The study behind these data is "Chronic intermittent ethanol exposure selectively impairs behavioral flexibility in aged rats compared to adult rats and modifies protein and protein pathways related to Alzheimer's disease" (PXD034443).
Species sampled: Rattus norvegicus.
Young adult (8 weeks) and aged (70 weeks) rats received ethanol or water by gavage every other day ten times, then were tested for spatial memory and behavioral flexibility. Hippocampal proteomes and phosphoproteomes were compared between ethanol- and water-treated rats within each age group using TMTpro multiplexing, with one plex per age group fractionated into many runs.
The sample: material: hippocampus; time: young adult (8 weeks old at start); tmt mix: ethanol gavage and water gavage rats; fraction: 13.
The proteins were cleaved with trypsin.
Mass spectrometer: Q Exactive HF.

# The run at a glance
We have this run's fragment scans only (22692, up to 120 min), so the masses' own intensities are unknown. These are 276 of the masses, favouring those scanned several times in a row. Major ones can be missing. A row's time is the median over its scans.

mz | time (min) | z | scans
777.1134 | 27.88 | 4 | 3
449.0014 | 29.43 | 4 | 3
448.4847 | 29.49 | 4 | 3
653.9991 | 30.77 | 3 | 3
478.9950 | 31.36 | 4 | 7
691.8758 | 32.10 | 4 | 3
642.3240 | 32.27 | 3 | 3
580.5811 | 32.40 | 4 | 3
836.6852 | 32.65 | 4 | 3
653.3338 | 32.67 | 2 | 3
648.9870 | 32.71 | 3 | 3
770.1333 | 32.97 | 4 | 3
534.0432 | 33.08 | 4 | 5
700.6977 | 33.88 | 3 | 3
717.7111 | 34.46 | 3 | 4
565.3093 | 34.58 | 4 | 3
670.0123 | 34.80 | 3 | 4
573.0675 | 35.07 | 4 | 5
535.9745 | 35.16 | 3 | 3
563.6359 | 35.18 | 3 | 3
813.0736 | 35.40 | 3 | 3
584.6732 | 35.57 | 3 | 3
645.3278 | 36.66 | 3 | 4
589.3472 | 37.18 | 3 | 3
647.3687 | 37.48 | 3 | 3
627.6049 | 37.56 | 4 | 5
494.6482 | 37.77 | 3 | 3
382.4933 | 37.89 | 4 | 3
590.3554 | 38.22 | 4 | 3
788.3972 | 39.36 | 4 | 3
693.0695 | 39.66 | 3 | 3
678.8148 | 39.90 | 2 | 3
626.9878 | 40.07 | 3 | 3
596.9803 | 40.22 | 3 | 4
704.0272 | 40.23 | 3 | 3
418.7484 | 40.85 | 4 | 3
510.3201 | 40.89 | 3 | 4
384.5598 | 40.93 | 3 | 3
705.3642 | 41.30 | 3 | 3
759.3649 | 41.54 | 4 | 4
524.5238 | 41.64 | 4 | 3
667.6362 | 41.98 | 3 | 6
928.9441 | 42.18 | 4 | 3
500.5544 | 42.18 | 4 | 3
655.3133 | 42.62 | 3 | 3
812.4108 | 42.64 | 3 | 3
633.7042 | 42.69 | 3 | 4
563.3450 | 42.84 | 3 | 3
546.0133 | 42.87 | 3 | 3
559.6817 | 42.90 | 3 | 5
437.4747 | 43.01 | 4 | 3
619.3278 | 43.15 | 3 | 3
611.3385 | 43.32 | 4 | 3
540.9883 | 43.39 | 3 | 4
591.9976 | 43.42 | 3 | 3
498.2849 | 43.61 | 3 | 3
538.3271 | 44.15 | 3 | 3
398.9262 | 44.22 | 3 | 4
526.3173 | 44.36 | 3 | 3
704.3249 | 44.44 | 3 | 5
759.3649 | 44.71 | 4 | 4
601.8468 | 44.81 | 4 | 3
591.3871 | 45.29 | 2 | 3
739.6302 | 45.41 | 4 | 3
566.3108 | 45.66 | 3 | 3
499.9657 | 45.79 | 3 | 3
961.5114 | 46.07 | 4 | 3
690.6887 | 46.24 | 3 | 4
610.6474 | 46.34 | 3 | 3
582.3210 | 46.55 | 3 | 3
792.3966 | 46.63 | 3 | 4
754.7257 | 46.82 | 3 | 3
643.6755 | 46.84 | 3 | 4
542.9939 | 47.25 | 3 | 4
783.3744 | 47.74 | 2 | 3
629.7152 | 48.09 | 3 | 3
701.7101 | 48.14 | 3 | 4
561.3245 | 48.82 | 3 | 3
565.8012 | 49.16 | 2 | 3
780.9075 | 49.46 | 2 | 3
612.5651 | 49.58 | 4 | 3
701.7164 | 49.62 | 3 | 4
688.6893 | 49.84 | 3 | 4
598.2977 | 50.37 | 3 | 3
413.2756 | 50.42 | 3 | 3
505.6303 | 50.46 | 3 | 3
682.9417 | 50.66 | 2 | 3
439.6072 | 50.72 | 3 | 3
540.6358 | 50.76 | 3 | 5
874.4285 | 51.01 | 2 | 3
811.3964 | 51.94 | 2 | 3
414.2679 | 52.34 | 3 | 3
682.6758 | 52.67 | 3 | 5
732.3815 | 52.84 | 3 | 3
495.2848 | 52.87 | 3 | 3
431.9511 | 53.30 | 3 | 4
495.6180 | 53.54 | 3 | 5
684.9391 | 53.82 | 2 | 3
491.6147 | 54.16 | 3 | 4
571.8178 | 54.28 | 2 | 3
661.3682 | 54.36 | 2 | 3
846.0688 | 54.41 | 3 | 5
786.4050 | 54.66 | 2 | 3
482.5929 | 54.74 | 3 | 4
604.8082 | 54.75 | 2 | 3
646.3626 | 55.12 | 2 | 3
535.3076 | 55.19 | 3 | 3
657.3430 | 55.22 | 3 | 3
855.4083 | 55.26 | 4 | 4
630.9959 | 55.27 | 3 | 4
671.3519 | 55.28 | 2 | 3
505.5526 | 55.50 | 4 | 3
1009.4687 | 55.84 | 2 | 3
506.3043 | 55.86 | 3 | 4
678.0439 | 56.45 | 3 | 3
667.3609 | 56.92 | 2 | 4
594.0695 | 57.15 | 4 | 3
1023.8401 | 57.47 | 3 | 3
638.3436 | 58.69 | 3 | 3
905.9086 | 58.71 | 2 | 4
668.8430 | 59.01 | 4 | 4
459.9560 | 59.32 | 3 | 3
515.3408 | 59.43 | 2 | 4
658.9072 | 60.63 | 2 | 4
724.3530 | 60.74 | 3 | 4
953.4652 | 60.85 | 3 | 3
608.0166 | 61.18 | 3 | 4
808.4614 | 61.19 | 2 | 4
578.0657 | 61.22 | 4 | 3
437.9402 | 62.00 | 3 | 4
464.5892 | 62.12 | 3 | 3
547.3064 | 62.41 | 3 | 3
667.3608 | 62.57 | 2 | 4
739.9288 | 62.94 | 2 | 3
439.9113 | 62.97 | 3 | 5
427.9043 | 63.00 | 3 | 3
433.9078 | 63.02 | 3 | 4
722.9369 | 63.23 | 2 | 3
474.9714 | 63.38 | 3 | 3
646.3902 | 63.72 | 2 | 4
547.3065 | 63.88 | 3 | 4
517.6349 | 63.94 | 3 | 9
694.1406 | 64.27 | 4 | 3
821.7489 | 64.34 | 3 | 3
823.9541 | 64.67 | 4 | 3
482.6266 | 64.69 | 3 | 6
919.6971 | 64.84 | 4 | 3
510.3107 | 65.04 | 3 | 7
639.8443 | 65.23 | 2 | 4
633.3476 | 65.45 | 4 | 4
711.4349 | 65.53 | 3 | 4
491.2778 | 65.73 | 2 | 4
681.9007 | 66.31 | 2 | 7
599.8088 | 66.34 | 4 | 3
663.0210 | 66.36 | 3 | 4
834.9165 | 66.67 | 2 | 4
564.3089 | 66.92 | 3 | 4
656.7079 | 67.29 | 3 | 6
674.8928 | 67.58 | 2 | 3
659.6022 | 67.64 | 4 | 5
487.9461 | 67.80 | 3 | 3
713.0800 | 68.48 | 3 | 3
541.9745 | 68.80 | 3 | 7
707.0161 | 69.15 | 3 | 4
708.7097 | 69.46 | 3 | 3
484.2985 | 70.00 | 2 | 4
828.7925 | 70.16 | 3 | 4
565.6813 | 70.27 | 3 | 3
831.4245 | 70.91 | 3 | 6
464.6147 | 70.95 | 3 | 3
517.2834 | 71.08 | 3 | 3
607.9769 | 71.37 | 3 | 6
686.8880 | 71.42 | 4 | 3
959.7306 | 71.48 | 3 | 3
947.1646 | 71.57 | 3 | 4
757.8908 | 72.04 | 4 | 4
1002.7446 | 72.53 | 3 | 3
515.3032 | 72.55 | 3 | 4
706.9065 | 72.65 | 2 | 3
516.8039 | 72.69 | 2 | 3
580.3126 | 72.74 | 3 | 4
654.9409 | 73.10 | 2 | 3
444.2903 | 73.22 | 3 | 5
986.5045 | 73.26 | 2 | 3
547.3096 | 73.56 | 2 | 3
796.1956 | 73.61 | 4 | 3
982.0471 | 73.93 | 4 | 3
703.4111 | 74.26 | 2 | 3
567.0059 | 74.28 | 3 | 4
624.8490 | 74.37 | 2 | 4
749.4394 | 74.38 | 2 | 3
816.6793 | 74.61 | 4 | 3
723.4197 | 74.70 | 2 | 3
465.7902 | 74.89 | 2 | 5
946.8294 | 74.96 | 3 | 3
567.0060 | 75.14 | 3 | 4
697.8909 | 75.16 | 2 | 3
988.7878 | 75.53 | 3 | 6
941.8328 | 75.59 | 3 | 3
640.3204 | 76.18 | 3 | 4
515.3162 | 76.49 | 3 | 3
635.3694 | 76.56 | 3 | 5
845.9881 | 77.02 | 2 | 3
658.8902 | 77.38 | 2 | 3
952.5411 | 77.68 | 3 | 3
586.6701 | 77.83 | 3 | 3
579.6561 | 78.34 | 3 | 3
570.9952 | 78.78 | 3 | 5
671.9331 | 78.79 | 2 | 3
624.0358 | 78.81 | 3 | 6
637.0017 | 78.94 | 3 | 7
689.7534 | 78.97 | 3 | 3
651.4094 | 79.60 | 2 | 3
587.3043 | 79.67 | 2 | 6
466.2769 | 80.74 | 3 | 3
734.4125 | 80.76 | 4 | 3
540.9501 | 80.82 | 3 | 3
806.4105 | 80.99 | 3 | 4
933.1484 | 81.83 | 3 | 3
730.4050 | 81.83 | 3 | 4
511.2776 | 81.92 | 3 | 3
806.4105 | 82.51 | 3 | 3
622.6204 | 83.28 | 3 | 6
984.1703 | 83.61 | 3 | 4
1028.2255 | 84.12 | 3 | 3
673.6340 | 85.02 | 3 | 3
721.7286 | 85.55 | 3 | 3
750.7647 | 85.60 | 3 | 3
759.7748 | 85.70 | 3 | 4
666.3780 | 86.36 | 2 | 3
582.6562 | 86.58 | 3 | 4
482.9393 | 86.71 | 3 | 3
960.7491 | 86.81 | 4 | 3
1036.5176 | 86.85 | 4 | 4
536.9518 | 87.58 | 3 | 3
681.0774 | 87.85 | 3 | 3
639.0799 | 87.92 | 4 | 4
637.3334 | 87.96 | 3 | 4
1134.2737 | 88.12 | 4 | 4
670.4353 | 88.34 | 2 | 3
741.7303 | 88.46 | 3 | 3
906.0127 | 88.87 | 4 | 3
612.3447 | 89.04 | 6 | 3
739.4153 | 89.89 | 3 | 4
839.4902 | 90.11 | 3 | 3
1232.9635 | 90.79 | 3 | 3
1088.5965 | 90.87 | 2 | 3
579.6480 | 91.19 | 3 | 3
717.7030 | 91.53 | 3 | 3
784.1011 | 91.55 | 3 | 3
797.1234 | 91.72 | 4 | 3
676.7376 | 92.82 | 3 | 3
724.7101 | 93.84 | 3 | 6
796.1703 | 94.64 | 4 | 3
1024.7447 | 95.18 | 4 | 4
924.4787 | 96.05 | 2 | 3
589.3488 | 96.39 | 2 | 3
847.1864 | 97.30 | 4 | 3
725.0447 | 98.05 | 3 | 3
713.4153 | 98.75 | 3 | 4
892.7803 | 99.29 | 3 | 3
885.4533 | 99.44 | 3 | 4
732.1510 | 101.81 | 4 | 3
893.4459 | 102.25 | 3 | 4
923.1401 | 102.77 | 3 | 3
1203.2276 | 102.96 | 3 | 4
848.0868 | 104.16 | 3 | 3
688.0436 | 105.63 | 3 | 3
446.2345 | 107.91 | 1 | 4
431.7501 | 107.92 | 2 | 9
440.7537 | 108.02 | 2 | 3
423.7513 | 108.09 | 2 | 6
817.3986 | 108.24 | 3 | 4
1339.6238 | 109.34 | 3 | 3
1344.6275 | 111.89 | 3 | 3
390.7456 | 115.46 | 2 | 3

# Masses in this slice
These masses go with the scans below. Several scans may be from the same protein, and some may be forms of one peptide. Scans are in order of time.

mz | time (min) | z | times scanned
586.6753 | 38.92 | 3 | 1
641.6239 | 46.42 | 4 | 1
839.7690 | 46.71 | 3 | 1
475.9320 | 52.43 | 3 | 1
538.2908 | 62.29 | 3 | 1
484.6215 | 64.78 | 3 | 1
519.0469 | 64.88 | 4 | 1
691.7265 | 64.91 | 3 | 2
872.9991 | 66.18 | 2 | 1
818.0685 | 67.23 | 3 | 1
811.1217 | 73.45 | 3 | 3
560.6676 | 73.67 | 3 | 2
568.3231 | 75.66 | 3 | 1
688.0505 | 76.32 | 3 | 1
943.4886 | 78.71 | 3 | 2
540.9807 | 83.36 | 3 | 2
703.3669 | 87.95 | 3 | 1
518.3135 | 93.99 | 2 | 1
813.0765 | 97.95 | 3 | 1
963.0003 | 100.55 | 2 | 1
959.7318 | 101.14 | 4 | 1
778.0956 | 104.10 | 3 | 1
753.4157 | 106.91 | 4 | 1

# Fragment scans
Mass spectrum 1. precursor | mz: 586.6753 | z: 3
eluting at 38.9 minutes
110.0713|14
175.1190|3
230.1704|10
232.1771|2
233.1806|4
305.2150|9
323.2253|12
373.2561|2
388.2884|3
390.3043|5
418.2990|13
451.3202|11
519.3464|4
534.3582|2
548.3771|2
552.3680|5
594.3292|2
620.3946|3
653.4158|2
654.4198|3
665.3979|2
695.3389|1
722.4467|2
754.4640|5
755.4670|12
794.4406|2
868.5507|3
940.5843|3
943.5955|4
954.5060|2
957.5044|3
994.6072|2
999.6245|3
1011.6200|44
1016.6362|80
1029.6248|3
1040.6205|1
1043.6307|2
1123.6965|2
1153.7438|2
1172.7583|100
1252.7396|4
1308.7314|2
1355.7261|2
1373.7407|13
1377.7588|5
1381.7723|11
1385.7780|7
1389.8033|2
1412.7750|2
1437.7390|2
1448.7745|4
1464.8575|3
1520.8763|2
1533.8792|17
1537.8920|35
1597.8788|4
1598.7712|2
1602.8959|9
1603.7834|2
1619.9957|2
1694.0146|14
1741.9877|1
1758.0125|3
Matched peaks: nothing assigned
Proposed sequence: unknown

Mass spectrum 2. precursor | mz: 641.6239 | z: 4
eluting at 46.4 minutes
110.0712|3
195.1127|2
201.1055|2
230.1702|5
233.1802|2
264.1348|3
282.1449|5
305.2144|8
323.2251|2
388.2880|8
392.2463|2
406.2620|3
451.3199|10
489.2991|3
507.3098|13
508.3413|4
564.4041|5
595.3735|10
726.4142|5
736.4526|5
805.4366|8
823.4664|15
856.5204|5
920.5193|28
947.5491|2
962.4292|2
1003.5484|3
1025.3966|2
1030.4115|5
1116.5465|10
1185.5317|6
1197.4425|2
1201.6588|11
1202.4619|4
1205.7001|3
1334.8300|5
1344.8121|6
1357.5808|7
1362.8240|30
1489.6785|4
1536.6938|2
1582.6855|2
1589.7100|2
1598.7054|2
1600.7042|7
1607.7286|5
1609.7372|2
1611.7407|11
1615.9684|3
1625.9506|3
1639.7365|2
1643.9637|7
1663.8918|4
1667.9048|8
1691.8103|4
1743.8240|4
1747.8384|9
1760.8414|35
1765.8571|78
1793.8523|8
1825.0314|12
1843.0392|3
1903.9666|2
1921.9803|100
Matched peaks: 264.1348: internal-PPS-H2O, 282.1449: internal-PPS, 305.2144: intact tag, 406.2620: b1, 451.3199: y1, 489.2991: b2-H2O, 507.3098: b2, 508.3413: y2, 595.3735: y3, 726.4142: y4, 823.4664: y5, 856.5204: internal-PPTQK(tmtpro), 920.5193: y6, 1201.6588: y9, 1334.8300: a7, 1344.8121: b7-H2O, 1362.8240: b7, 1615.9684: a10, 1625.9506: b10-H2O, 1643.9637: b10
Proposed sequence: (tmtpro)-TTPPTQK(tmtpro)PPSPPMSGK(tmtpro), very high, 99%

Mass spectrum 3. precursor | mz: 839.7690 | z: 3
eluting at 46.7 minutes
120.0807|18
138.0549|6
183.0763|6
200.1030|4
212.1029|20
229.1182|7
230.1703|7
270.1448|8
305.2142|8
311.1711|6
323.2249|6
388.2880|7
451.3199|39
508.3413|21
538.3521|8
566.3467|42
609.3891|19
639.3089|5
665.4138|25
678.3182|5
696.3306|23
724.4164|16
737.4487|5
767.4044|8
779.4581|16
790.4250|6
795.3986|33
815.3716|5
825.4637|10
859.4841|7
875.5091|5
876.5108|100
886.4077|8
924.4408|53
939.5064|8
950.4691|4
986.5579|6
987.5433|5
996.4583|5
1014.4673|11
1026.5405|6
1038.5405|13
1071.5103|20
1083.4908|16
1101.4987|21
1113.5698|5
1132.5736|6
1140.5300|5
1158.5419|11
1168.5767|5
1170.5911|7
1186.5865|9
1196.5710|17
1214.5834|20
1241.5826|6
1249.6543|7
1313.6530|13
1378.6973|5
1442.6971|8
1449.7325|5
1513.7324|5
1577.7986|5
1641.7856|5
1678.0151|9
Matched peaks: 200.1030: internal-AQ, 212.1029: internal-PN, 229.1182: internal-VE, 270.1448: b3-H2O, 305.2142: intact tag, 311.1711: internal-PNV, 451.3199: y1, 566.3467: y2, 665.4138: y3, 678.3182: b7, 779.4581: y4, 815.3716: b8, 859.4841: y5-NH3, 876.5108: y5, 886.4077: b9, 950.4691: b10-CH4SO, 986.5579: y6-H2O, 987.5433: y6-NH3, 996.4583: b10-H2O, 1014.4673: b10, 1083.4908: b11-H2O, 1101.4987: b11, 1186.5865: a12, 1196.5710: b12-H2O, 1214.5834: b12, 1249.6543: b13-CH4SO, 1313.6530: b13, 1378.6973: b14-CH4SO, 1442.6971: b14, 1449.7325: b15-CH4SO, 1513.7324: b15, 1577.7986: b16-CH4SO, 1641.7856: b16
Proposed sequence: SSLATM(ox)AHAQSLVEAQPNVDK(tmtpro), very high, 98%

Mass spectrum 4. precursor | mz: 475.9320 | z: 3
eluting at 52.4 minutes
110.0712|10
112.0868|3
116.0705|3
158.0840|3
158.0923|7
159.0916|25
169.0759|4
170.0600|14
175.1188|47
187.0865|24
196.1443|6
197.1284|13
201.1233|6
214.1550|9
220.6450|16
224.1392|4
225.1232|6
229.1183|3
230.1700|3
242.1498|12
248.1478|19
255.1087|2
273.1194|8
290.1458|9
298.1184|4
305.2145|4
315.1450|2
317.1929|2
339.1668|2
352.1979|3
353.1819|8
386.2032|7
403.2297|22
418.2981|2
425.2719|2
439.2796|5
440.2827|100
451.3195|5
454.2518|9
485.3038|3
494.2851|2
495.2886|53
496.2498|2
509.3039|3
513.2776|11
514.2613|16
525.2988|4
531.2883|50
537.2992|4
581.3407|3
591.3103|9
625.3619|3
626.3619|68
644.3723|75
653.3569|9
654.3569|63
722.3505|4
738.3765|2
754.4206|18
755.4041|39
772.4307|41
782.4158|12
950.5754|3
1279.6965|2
Matched peaks: 112.0868: imm. R-NH3, 158.0923: y1-NH3, 159.0916: imm. W, 175.1188: y1, 201.1233: internal-LD-CO, 214.1550: internal-QI-CO, 229.1183: internal-LD, 242.1498: internal-QI, 273.1194: y2-NH3, 290.1458: y2, 305.2145: intact tag, 315.1450: internal-WQ, 386.2032: y3-NH3, 403.2297: y3, 440.2827: a1, 513.2776: y4-H2O, 514.2613: y4-NH3, 531.2883: y4, 626.3619: a2, 644.3723: y5, 654.3569: b2, 754.4206: a3, 755.4041: y6-NH3, 772.4307: y6, 782.4158: b3
Proposed sequence: (tmtpro)-YWQIQLDR, very high, 99%

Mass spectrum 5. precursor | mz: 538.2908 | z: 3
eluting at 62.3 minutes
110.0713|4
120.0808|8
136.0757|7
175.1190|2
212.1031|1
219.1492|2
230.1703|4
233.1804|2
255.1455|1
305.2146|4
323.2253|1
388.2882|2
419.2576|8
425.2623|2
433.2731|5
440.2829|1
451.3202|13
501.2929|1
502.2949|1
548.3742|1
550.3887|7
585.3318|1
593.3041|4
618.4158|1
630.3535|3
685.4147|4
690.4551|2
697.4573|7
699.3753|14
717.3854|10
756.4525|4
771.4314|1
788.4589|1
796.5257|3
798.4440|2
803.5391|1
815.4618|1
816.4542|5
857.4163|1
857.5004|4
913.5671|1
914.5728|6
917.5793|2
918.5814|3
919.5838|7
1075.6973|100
Matched peaks: 110.0713: imm. H, 120.0808: imm. F, 136.0757: imm. Y, 175.1190: y1, 305.2146: intact tag, 425.2623: y3, 433.2731: b1, 593.3041: b2, 685.4147: y5, 756.4525: y6, 857.4163: b4, 857.5004: y7
Proposed sequence: (tmtpro)-QC(cam)YTAFLHLR, very high, 99%

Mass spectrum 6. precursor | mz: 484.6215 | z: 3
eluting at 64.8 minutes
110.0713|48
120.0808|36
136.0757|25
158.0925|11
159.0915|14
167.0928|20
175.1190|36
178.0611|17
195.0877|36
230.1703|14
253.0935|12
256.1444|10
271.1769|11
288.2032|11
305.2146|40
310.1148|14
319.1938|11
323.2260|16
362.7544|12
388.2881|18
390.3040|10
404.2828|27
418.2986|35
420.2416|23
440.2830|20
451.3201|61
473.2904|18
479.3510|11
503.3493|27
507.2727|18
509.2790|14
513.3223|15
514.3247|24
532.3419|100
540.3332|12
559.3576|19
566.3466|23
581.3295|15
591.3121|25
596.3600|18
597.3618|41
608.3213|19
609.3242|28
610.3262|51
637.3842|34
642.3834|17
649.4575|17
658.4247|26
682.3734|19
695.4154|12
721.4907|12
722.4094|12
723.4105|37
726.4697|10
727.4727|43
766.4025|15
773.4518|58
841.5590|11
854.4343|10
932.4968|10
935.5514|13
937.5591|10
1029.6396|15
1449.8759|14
Matched peaks: 159.0915: imm. W, 305.2146: intact tag, 319.1938: y3++, 390.3040: a1, 418.2986: b1, 451.3201: y1, 532.3419: b2, 566.3466: y2, 637.3842: y3
Proposed sequence: (tmtpro)-LNPWADK(tmtpro), high, 90%

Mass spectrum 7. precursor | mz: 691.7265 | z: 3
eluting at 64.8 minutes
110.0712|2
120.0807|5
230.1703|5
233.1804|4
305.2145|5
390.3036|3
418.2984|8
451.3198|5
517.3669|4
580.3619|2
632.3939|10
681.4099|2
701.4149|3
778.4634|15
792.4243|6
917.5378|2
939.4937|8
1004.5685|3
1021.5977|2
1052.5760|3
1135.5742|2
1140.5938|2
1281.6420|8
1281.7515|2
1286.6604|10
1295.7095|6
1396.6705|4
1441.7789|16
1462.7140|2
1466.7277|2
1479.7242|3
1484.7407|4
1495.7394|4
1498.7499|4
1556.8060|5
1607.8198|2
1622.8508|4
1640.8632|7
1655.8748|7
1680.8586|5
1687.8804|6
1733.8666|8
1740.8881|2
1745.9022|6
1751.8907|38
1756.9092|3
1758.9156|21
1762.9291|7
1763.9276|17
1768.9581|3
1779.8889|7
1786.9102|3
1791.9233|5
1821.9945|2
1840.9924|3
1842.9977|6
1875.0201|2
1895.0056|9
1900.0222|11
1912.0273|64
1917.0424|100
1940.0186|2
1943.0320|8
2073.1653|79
Matched peaks: 120.0807: imm. F, 305.2145: intact tag, 390.3036: a1, 418.2984: b1, 451.3198: y1, 517.3669: b2, 580.3619: y2, 632.3939: b3, 681.4099: y3, 778.4634: y4, 792.4243: b4, 917.5378: y5-NH3, 939.4937: b5, 1004.5685: y6-NH3, 1021.5977: y6, 1052.5760: b6, 1281.7515: y8, 1295.7095: b8, 1441.7789: y9, 1556.8060: y10, 1622.8508: b11, 1655.8748: y11, 2073.1653: parent
Proposed sequence: (tmtpro)-LVDC(cam)FISRPTEK(tmtpro), very high, 99%

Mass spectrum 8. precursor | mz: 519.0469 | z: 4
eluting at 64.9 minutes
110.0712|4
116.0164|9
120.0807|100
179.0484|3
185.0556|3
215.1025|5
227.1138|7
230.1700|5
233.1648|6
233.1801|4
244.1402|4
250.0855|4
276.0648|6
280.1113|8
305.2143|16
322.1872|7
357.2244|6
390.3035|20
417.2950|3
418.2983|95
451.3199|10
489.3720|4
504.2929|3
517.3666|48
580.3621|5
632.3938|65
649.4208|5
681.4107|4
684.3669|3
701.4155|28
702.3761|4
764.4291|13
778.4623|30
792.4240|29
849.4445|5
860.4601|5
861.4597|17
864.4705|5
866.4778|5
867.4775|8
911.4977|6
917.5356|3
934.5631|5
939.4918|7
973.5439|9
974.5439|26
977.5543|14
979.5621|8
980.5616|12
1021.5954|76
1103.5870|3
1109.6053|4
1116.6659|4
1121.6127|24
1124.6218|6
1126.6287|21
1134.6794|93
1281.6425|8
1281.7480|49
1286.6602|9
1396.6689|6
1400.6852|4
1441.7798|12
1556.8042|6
The same neutral mass as scan 7, in a different charge state and at about the same time. Recurring here: scan 7's y1, y2, y3, y4, y6, y8, y9 and y10.
Matched peaks: 120.0807: imm. F, 215.1025: internal-VD, 244.1402: internal-SR, 276.0648: internal-DC(cam), 305.2143: intact tag, 357.2244: internal-ISR, 390.3035: a1, 418.2983: b1, 451.3199: y1, 489.3720: a2, 504.2929: internal-FISR, 517.3666: b2, 580.3621: y2, 632.3938: b3, 681.4107: y3, 764.4291: a4, 778.4623: y4, 792.4240: b4, 911.4977: a5, 917.5356: y5-NH3, 934.5631: y5, 939.4918: b5, 1021.5954: y6, 1116.6659: y7-H2O, 1134.6794: y7, 1281.7480: y8, 1441.7798: y9, 1556.8042: y10
Proposed sequence: (tmtpro)-LVDC(cam)FISRPTEK(tmtpro), very high, 99%

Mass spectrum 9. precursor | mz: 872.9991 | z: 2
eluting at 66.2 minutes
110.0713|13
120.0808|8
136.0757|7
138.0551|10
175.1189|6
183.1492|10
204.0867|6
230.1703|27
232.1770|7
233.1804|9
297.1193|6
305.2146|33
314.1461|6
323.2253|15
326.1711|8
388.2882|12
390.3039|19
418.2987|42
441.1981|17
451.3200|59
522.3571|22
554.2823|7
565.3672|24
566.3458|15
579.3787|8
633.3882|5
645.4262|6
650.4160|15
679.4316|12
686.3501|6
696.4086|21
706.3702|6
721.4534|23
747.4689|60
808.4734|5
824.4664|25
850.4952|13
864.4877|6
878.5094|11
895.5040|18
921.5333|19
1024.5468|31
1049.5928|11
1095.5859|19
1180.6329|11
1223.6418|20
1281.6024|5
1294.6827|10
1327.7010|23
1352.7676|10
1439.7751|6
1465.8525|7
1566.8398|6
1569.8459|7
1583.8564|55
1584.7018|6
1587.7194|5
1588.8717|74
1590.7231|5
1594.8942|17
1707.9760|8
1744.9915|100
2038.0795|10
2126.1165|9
Matched peaks: 120.0808: imm. F, 305.2146: intact tag, 390.3039: a1, 418.2987: b1, 451.3200: y1, 522.3571: y2, 565.3672: b2, 633.3882: y3-NH3, 650.4160: y3, 696.4086: b3, 721.4534: y4, 824.4664: b4, 850.4952: y5, 864.4877: parent-NH3++, 895.5040: b5, 921.5333: y6, 1024.5468: b6, 1049.5928: y7, 1095.5859: b7, 1180.6329: y8, 1223.6418: b8, 1294.6827: b9, 1327.7010: y9, 1744.9915: parent
Proposed sequence: (tmtpro)-IFMQAEAQAK(tmtpro), very high, 99%

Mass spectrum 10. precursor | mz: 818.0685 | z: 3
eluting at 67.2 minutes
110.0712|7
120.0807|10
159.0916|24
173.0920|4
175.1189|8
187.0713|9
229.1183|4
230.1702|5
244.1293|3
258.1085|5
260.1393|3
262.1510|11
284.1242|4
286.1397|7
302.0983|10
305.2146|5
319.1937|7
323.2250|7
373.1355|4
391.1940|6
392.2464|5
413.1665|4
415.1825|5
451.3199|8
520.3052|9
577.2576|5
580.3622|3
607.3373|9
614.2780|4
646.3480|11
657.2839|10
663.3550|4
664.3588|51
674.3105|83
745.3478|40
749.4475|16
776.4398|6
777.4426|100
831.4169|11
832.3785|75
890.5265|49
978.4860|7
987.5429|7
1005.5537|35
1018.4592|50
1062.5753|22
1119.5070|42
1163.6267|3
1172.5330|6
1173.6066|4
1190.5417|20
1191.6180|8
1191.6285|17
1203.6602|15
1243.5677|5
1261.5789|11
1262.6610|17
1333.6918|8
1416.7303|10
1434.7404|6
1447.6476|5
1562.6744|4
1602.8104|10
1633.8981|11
Matched peaks: 159.0916: imm. W, 173.0920: internal-AT, 175.1189: y1, 187.0713: internal-GE, 229.1183: internal-LD, 244.1293: internal-AAT, 258.1085: internal-GEA, 262.1510: y2, 284.1242: internal-PGE, 286.1397: internal-LDG, 302.0983: internal-DGE, 305.2146: intact tag, 373.1355: internal-DGEA, 391.1940: y3, 392.2464: b1, 413.1665: internal-PGEE, 415.1825: internal-LDGE, 520.3052: b2, 577.2576: y5, 607.3373: b3, 646.3480: b4-H2O, 657.2839: y6-NH3, 664.3588: b4, 674.3105: y6, 745.3478: y7, 749.4475: a5, 777.4426: b5, 832.3785: y8, 890.5265: b6, 987.5429: b7-H2O, 1005.5537: b7, 1018.4592: y9, 1062.5753: b8, 1119.5070: y10, 1163.6267: a9, 1172.5330: y11-H2O, 1173.6066: b9-H2O, 1190.5417: y11, 1191.6180: b9, 1243.5677: y12-H2O, 1261.5789: y12, 1262.6610: b10, 1333.6918: b11, 1416.7303: b12-H2O, 1434.7404: b12, 1447.6476: y14, 1562.6744: y15, 1602.8104: b13-H2O
Proposed sequence: (tmtpro)-SQSGILDGEAATWSAPGEESR, very high, 99%

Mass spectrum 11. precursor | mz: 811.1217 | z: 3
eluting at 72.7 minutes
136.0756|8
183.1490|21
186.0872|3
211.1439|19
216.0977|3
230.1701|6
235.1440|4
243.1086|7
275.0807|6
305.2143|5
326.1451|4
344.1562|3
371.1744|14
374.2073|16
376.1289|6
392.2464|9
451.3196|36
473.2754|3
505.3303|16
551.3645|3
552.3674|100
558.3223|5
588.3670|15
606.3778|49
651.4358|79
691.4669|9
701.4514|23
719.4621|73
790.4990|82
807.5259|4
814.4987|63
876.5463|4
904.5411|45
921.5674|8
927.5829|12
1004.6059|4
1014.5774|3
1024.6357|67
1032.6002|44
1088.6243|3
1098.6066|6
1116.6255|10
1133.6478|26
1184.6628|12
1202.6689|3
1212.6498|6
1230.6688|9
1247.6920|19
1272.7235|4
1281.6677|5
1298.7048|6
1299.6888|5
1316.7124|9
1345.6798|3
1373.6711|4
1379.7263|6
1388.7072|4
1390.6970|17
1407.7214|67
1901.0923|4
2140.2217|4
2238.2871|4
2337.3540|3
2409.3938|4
Matched peaks: 136.0756: imm. Y, 183.1490: internal-PL-CO, 186.0872: internal-AN, 211.1439: internal-PL, 216.0977: internal-TN, 243.1086: internal-NQ, 275.0807: internal-NC(cam), 305.2143: intact tag, 326.1451: internal-NQT-H2O, 344.1562: internal-NQT, 371.1744: internal-C(cam)PL, 374.2073: internal-PLY, 376.1289: internal-TNC(cam), 392.2464: b1, 451.3196: y1, 473.2754: internal-PLYV, 505.3303: b2, 552.3674: y2, 588.3670: b3-H2O, 606.3778: b3, 651.4358: y3, 691.4669: a4, 701.4514: b4-H2O, 719.4621: b4, 790.4990: b5, 814.4987: y4, 876.5463: a6, 904.5411: b6, 927.5829: y5, 1004.6059: a7, 1024.6357: y6, 1032.6002: b7, 1116.6255: b8-NH3, 1133.6478: b8, 1184.6628: y7, 1230.6688: b9-NH3, 1247.6920: b9, 1298.7048: y8, 1379.7263: a10, 1390.6970: b10-NH3, 1407.7214: b10
Proposed sequence: (tmtpro)-SITIANQTNC(cam)PLYVTK(tmtpro), very high, 99%

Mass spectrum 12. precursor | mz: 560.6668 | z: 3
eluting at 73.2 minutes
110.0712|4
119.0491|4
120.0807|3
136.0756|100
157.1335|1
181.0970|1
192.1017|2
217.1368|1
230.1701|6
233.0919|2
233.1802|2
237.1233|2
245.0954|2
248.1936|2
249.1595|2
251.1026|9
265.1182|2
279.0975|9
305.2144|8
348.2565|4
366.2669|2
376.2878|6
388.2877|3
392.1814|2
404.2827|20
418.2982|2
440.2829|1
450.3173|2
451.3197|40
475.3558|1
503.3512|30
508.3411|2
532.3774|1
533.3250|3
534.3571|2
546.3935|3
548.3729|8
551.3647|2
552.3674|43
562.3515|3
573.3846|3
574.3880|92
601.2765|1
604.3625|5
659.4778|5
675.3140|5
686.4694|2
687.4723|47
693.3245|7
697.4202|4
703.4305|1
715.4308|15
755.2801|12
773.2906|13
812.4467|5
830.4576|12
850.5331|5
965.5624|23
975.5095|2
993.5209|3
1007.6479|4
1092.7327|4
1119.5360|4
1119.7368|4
Matched peaks: 136.0756: imm. Y, 237.1233: internal-YT-CO, 251.1026: internal-YD-CO, 265.1182: internal-YT, 279.0975: internal-YD, 305.2144: intact tag, 376.2878: a1, 392.1814: internal-IYD, 404.2827: b1, 451.3197: y1, 475.3558: a2, 503.3512: b2, 534.3571: y2-H2O, 546.3935: a3, 552.3674: y2, 574.3880: b3, 659.4778: a4, 687.4723: b4, 697.4202: y3-H2O, 715.4308: y3, 812.4467: y4-H2O, 830.4576: y4, 850.5331: b5, 965.5624: b6, 975.5095: y5-H2O, 993.5209: y5
Proposed sequence: (tmtpro)-VVAIYDYTK(tmtpro), very high, 99%

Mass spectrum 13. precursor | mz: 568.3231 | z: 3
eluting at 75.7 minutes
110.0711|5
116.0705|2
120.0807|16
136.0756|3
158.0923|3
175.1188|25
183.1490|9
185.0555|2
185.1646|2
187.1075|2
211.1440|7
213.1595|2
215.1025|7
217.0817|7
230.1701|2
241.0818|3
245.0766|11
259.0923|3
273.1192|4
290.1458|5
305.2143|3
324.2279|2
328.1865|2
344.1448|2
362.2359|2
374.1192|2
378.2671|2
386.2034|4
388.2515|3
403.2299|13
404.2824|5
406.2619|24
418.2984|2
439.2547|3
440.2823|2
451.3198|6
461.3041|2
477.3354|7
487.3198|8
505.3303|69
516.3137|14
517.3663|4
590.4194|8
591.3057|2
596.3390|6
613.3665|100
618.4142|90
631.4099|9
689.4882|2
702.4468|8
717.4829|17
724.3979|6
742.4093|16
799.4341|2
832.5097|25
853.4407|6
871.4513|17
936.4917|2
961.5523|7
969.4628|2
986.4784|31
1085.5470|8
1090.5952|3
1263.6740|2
Matched peaks: 158.0923: y1-NH3, 175.1188: y1, 183.1490: internal-PL-CO, 185.1646: internal-VL-CO, 187.1075: internal-VD-CO, 211.1440: internal-PL, 213.1595: internal-VL, 215.1025: internal-VD, 217.0817: internal-DE-CO, 241.0818: internal-EE-H2O, 245.0766: internal-DE, 259.0923: internal-EE, 273.1192: y2-NH3, 290.1458: y2, 305.2143: intact tag, 324.2279: internal-PLL, 328.1865: internal-LVD, 344.1448: internal-VDE, 374.1192: internal-DEE, 378.2671: a1, 386.2034: y3-NH3, 403.2299: y3, 406.2619: b1, 439.2547: internal-PLLD, 477.3354: a2, 487.3198: b2-H2O, 505.3303: b2, 516.3137: y4, 590.4194: a3, 591.3057: y10-NH3++, 596.3390: y5-NH3, 613.3665: y5, 618.4142: b3, 689.4882: a4, 717.4829: b4, 724.3979: y6-H2O, 742.4093: y6, 832.5097: b5, 853.4407: y7-H2O, 871.4513: y7, 961.5523: b6, 986.4784: y8, 1085.5470: y9, 1090.5952: b7
Proposed sequence: (tmtpro)-TVLVDEEPLLDR, very high, 99%

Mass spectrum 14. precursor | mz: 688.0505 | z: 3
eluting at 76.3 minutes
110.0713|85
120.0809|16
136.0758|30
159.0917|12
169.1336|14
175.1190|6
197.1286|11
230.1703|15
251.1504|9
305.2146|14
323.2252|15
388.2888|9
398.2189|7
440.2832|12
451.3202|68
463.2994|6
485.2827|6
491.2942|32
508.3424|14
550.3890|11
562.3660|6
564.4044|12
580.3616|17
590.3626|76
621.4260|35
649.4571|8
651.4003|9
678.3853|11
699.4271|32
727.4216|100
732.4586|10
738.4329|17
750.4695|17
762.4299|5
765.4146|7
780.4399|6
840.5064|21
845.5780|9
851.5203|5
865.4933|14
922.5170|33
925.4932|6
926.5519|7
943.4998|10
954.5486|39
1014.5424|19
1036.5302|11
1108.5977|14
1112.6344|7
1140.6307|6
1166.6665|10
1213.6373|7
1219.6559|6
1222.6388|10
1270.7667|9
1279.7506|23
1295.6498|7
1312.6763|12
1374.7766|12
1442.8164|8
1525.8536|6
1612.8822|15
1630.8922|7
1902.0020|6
Matched peaks: 110.0713: imm. H, 159.0917: imm. W, 251.1504: internal-HL, 305.2146: intact tag, 451.3202: y1, 463.2994: a1, 491.2942: b1, 562.3660: a2, 564.4044: y2, 590.3626: b2, 621.4260: y3, 699.4271: a3, 727.4216: b3, 732.4586: y4-H2O, 750.4695: y4, 840.5064: b4, 865.4933: y5, 922.5170: y6, 926.5519: a5, 954.5486: b5, 1108.5977: y7, 1112.6344: a6, 1140.6307: b6, 1222.6388: y8, 1295.6498: b8-NH3, 1312.6763: b8
Proposed sequence: (tmtpro)-WVHLNWGDEGLK(tmtpro), very high, 99%

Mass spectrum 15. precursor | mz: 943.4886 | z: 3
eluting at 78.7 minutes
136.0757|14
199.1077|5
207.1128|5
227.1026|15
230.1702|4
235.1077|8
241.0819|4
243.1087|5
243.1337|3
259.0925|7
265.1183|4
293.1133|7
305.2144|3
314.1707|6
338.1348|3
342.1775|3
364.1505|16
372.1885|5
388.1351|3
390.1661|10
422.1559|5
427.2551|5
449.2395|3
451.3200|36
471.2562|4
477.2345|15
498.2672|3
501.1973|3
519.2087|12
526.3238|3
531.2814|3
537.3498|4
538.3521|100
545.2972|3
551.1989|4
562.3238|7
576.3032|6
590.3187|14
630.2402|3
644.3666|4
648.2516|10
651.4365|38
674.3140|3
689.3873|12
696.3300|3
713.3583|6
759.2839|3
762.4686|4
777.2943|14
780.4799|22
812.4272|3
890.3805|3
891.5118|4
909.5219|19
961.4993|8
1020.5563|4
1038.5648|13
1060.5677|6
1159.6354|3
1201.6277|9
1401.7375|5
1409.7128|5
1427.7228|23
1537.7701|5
Matched peaks: 136.0757: imm. Y, 199.1077: internal-PE-CO, 207.1128: a2, 227.1026: internal-PE, 235.1077: b2, 241.0819: internal-EE-H2O, 243.1087: internal-NQ, 243.1337: internal-EL, 259.0925: internal-EE, 265.1183: internal-EY-CO, 293.1133: internal-EY, 305.2144: intact tag, 314.1707: internal-AEL, 342.1775: internal-VNQ, 364.1505: b3, 372.1885: internal-VSQG, 388.1351: internal-EEE, 390.1661: internal-PEY, 422.1559: internal-EYE, 427.2551: internal-AELL, 449.2395: a4, 451.3200: y1, 477.2345: b4, 519.2087: internal-PEYE, 538.3521: y2, 551.1989: internal-EYEE, 562.3238: a5, 590.3187: b5, 648.2516: internal-PEYEE, 651.4365: y3, 689.3873: b6, 762.4686: y4-H2O, 777.2943: internal-PEYEEE, 780.4799: y4, 891.5118: y5-H2O, 909.5219: y5, 961.4993: b9, 1020.5563: y6-H2O, 1038.5648: y6, 1060.5677: b10, 1159.6354: b11, 1201.6277: y7, 1401.7375: b13, 1409.7128: y9-H2O, 1427.7228: y9, 1537.7701: y10-H2O
Proposed sequence: YAELLVSQGVVNQPEYEEEISK(tmtpro), very high, 99%

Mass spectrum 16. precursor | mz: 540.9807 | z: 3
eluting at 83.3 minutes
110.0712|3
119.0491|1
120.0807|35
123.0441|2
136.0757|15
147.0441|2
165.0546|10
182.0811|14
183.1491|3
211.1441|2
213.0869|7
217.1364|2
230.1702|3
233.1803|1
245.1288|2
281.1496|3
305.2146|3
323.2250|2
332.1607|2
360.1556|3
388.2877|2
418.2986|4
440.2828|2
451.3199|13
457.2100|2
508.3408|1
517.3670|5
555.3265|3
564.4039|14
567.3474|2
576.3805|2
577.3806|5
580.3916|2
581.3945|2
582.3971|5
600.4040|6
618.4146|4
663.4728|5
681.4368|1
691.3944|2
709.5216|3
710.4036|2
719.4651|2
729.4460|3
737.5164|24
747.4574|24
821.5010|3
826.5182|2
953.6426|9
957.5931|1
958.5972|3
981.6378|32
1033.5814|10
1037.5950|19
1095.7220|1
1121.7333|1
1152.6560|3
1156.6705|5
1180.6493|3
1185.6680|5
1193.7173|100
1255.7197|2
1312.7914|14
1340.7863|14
Matched peaks: 120.0807: imm. F, 136.0757: imm. Y, 182.0811: y1, 213.0869: internal-PD, 245.1288: internal-PF, 281.1496: y2, 305.2146: intact tag, 360.1556: internal-FPD, 457.2100: internal-PFPD, 709.5216: a1, 737.5164: b1, 953.6426: a3, 981.6378: b3, 1193.7173: b5, 1312.7914: a6, 1340.7863: b6
Proposed sequence: (tmtpro)-K(tmtpro)PFPDFVY, high, 95%

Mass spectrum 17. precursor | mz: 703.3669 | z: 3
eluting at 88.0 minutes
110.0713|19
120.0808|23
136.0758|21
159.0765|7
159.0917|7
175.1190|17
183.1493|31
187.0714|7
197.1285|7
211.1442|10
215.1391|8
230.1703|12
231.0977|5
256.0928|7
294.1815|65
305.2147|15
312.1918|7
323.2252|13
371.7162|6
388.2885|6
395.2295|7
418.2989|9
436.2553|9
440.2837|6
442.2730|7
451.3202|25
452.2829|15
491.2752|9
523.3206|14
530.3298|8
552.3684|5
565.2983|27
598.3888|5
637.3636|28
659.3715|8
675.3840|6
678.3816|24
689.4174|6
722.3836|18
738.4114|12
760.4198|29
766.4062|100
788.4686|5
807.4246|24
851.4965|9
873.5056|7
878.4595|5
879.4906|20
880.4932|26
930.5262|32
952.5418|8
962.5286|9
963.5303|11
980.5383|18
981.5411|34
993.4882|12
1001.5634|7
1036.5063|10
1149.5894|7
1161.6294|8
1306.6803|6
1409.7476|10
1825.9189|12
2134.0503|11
Matched peaks: 175.1190: y1, 305.2147: intact tag, 436.2553: b1, 530.3298: y4, 565.2983: b2, 659.3715: y5, 678.3816: b3, 760.4198: y6, 807.4246: b4, 873.5056: y7, 878.4595: b5, 930.5262: y8, 993.4882: b6, 1001.5634: y9
Proposed sequence: (tmtpro)-MELEADNAGITEILER, very high, 99%

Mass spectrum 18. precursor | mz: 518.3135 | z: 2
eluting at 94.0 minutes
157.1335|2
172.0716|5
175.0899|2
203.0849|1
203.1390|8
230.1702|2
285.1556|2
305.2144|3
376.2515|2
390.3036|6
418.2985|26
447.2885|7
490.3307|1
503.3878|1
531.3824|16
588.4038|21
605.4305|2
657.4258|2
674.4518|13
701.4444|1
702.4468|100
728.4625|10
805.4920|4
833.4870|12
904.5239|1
Matched peaks: 172.0716: internal-GN, 175.0899: internal-MA-CO, 203.0849: internal-MA, 203.1390: y2, 285.1556: internal-IGN, 305.2144: intact tag, 390.3036: a1, 418.2985: b1, 503.3878: a2, 531.3824: b2, 588.4038: b3, 674.4518: a4, 702.4468: b4, 805.4920: a5, 833.4870: b5, 904.5239: b6
Proposed sequence: (tmtpro)-LIGNMAL, high, 90%

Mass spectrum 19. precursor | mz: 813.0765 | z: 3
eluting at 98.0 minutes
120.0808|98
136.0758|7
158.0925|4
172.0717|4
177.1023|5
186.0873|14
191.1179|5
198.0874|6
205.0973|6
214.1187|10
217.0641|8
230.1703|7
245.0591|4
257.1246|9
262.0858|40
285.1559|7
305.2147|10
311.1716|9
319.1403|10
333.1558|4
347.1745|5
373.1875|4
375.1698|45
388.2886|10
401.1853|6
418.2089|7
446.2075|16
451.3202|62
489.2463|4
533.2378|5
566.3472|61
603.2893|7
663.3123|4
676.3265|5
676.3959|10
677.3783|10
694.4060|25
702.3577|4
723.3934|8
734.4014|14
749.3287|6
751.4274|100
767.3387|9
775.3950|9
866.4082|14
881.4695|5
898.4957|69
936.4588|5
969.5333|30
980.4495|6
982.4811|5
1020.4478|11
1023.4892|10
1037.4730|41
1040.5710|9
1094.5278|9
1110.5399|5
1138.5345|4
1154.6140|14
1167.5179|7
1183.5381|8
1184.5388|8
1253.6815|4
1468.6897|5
Matched peaks: 120.0808: imm. F, 158.0925: internal-NA-CO, 172.0717: internal-NG, 177.1023: internal-GF-CO, 186.0873: internal-NA, 198.0874: b2-CH4SO, 205.0973: internal-GF, 214.1187: internal-VN, 245.0591: b2-NH3, 257.1246: internal-NAA, 262.0858: b2, 285.1559: internal-VNA, 305.2147: intact tag, 311.1716: b3-CH4SO, 319.1403: internal-NGF, 333.1558: internal-FGQ, 347.1745: a3, 375.1698: b3, 418.2089: a4, 446.2075: b4, 451.3202: y1, 533.2378: b5, 566.3472: y2, 676.3959: y3-H2O, 677.3783: y3-NH3, 694.4060: y3, 734.4014: y4-NH3, 749.3287: b7-H2O, 751.4274: y4, 767.3387: b7, 866.4082: b8, 881.4695: y5-NH3, 898.4957: y5, 969.5333: y6, 980.4495: b9, 1020.4478: b10-NH3, 1037.4730: b10, 1040.5710: y7, 1154.6140: y8, 1167.5179: b11-NH3, 1184.5388: b11, 1253.6815: y9, 1468.6897: b14
Proposed sequence: M(ox)NLASSFVNGFVNAAFGQDK(tmtpro), very high, 99%

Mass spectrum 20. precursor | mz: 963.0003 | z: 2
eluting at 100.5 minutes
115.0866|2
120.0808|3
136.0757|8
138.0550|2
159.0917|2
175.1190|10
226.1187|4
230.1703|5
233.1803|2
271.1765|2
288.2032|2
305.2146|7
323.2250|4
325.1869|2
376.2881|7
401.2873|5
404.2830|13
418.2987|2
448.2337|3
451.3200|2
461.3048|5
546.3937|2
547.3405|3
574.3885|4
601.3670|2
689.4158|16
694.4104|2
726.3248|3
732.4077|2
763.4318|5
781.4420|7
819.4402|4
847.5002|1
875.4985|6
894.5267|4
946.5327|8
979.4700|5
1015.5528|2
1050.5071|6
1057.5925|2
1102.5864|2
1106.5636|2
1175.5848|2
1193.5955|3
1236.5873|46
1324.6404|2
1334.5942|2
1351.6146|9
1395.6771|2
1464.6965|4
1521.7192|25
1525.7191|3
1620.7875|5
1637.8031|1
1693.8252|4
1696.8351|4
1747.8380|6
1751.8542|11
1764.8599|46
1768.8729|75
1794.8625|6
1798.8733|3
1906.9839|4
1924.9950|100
Matched peaks: 159.0917: imm. W, 175.1190: y1, 271.1765: y2-NH3, 288.2032: y2, 305.2146: intact tag, 376.2881: a1, 401.2873: y3, 404.2830: b1, 461.3048: b2, 546.3937: a3, 574.3885: b3, 601.3670: y5, 689.4158: b4, 732.4077: y6, 819.4402: y7, 847.5002: a5, 875.4985: b5, 946.5327: b6, 979.4700: y8, 1050.5071: y9, 1106.5636: b7, 1175.5848: b8-H2O, 1193.5955: b8, 1236.5873: y10, 1324.6404: b9, 1334.5942: y11-NH3, 1351.6146: y11, 1395.6771: b10, 1464.6965: y12, 1521.7192: y13, 1637.8031: b12, 1924.9950: parent
Proposed sequence: (tmtpro)-VGLDWAC(cam)SMAEILR, very high, 99%

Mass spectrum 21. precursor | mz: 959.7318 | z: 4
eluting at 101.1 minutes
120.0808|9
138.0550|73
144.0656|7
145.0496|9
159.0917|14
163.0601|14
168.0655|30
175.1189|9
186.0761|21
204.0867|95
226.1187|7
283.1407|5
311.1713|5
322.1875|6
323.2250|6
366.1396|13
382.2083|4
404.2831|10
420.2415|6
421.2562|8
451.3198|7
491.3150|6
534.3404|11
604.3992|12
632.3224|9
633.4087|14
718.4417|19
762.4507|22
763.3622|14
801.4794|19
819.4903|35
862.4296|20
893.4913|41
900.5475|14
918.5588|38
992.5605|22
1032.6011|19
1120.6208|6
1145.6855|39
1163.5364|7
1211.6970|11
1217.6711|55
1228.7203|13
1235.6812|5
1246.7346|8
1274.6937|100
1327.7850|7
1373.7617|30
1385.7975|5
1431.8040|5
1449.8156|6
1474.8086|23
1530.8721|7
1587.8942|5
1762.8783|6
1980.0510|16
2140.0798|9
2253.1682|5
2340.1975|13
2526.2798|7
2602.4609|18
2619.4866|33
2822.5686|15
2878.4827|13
Matched peaks: 120.0808: imm. F, 138.0550: HexNAc fragment oxonium, 144.0656: HexNAc fragment oxonium, 168.0655: HexNAc-2H2O oxonium, 175.1189: y1, 186.0761: HexNAc-H2O oxonium, 204.0867: HexNAc oxonium, 226.1187: internal-PQ, 283.1407: internal-GPQ, 322.1875: y2, 366.1396: HexHexNAc oxonium, 382.2083: internal-VGPQ, 404.2831: b1, 421.2562: y3, 491.3150: b2, 534.3404: y4, 604.3992: b3, 633.4087: y5, 718.4417: b4, 762.4507: y6, 801.4794: b5-H2O, 819.4903: b5, 893.4913: y7, 900.5475: b6-H2O, 918.5588: b6, 992.5605: y8, 1032.6011: b7, 1120.6208: y9, 1145.6855: b8, 1217.6711: y10, 1228.7203: b9-H2O, 1246.7346: b9, 1274.6937: y11, 1327.7850: b10-H2O, 1373.7617: y12, 1385.7975: b11-NH3, 1474.8086: y13, 1587.8942: y14, 2619.4866: Y0, 2822.5686: Y1
Proposed sequence: (tmtpro)-VSINTVN(HexNAc2Hex5)LTVGPQVMEVIVFR, high, 90%

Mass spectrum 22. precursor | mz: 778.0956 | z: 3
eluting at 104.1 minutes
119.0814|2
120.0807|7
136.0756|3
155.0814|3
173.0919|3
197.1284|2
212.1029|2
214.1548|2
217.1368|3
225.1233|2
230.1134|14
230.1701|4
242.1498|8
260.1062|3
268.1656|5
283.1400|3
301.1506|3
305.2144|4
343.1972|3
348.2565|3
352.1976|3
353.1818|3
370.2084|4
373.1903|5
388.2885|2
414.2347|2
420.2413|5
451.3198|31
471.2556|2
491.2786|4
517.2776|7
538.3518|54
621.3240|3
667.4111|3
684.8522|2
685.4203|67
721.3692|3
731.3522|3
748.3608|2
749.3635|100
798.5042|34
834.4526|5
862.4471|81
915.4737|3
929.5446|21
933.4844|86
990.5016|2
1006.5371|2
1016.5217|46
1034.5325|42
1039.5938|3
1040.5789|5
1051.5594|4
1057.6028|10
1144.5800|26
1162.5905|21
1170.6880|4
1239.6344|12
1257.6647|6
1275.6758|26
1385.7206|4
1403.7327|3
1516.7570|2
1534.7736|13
Matched peaks: 120.0807: imm. F, 155.0814: internal-AT-H2O, 173.0919: internal-AT, 212.1029: internal-TQ-H2O, 214.1548: internal-QL-CO, 230.1134: internal-TQ, 242.1498: internal-QL, 260.1062: internal-QM, 283.1400: internal-ATQ-H2O, 301.1506: internal-ATQ, 305.2144: intact tag, 343.1972: internal-TQL, 370.2084: internal-QLQ, 373.1903: internal-LQM, 414.2347: internal-LATQ, 420.2413: b1, 451.3198: y1, 471.2556: internal-TQLQ, 491.2786: b2, 538.3518: y2, 667.4111: y3-H2O, 685.4203: y3, 721.3692: a4, 731.3522: b4-H2O, 749.3635: b4, 798.5042: y4, 834.4526: a5, 862.4471: b5, 915.4737: b6-H2O, 929.5446: y5, 933.4844: b6, 1006.5371: a7, 1016.5217: b7-H2O, 1034.5325: b7, 1039.5938: y6-H2O, 1040.5789: y6-NH3, 1057.6028: y6, 1144.5800: b8-H2O, 1162.5905: b8, 1170.6880: y7, 1257.6647: b9-H2O, 1275.6758: b9, 1385.7206: b10-H2O, 1403.7327: b10, 1516.7570: b11-H2O, 1534.7736: b11
Proposed sequence: (tmtpro)-DAEELATQLQMLFSK(tmtpro), very high, 99%

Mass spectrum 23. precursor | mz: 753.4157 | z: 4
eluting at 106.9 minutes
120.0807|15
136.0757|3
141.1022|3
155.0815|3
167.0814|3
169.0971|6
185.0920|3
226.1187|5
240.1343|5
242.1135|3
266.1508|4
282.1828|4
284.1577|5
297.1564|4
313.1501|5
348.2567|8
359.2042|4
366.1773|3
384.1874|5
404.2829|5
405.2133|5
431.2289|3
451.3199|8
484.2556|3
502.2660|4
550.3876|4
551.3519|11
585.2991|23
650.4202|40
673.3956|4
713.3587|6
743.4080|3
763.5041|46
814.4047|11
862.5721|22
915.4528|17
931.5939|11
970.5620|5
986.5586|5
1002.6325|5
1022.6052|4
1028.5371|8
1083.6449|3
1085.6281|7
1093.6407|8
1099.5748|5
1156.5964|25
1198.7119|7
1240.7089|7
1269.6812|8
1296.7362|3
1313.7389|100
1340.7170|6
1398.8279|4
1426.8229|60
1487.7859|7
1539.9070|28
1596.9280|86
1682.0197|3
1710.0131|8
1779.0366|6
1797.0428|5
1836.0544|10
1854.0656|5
Matched peaks: 120.0807: imm. F, 359.2042: y3, 404.2829: b1, 405.2133: internal-SVFA, 431.2289: internal-FPSV, 502.2660: internal-PSVFA, 551.3519: b2, 585.2991: y5, 650.4202: b3, 713.3587: y6, 763.5041: b4, 814.4047: y7, 862.5721: b5, 915.4528: y8, 1022.6052: b6, 1028.5371: y9, 1093.6407: b7, 1099.5748: y10, 1156.5964: y11, 1240.7089: b8, 1269.6812: y12, 1340.7170: y13, 1487.7859: y14
Proposed sequence: (tmtpro)-VFVLVC(cam)AFPSVFAIGALTTQPESPR, very high, 99%

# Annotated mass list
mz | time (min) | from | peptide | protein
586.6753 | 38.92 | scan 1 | no label | -
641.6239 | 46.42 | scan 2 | (tmtpro)-TTPPTQK(tmtpro)PPSPPMSGK(tmtpro) | a variant or close relative of Abi1
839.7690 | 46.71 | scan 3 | SSLATM(ox)AHAQSLVEAQPNVDK(tmtpro) | Ogdh
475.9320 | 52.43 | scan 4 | (tmtpro)-YWQIQLDR | Rgs7
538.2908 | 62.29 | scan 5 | (tmtpro)-QC(cam)YTAFLHLR | Pik3c3
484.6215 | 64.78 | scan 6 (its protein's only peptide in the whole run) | (tmtpro)-LNPWADK(tmtpro) | Pnpla6 (rests on one peptide)
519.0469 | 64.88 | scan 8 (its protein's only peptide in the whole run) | (tmtpro)-LVDC(cam)FISRPTEK(tmtpro) | Gjb6 (rests on one peptide)
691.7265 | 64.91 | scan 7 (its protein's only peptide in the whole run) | (tmtpro)-LVDC(cam)FISRPTEK(tmtpro) | Gjb6 (rests on one peptide)
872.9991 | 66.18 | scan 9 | (tmtpro)-IFMQAEAQAK(tmtpro) | Rgs7
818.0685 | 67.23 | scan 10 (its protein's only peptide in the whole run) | (tmtpro)-SQSGILDGEAATWSAPGEESR | Tsc2 (rests on one peptide)
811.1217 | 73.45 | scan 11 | (tmtpro)-SITIANQTNC(cam)PLYVTK(tmtpro) | Dpysl2
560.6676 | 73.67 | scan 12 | (tmtpro)-VVAIYDYTK(tmtpro) | Abi1
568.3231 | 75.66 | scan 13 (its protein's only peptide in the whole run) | (tmtpro)-TVLVDEEPLLDR | Dgkq (rests on one peptide)
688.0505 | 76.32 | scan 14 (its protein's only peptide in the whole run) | (tmtpro)-WVHLNWGDEGLK(tmtpro) | Mepce (rests on one peptide)
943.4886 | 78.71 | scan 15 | YAELLVSQGVVNQPEYEEEISK(tmtpro) | Ogdh
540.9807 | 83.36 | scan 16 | (tmtpro)-K(tmtpro)PFPDFVY | Dpysl2
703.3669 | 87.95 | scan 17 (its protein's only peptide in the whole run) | (tmtpro)-MELEADNAGITEILER | Ing3 (rests on one peptide)
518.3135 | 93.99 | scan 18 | (tmtpro)-LIGNMAL | Arpc3
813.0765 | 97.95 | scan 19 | M(ox)NLASSFVNGFVNAAFGQDK(tmtpro) | Psmd2
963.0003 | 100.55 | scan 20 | (tmtpro)-VGLDWAC(cam)SMAEILR | Zzef1
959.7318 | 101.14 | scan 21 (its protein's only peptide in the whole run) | (tmtpro)-VSINTVN(HexNAc2Hex5)LTVGPQVMEVIVFR | Gpnmb (rests on one peptide)
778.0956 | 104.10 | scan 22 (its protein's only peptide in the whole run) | (tmtpro)-DAEELATQLQMLFSK(tmtpro) | Alg1 (rests on one peptide)
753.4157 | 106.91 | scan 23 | (tmtpro)-VFVLVC(cam)AFPSVFAIGALTTQPESPR | Sv2a

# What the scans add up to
- Scans 2 and 12: 2 peptides of Abl interactor 1 (Abi1, Q9QZM5) or of its close relatives.
- Scans 3 and 15: 2 peptides of 2-oxoglutarate dehydrogenase complex component E1 (Ogdh, Q5XI78). These scans cover residues 102-122 and 540-561 of its 1023 residues.
- Scans 4 and 9: 2 peptides of Regulator of G-protein signaling 7 (Rgs7, P49803). These scans cover residues 167-176 and 264-271 of its 477 residues.
- Scans 11 and 16: 2 peptides of Dihydropyrimidinase-related protein 2 (Dpysl2, P47942). These scans cover residues 239-254 and 472-479 of its 572 residues.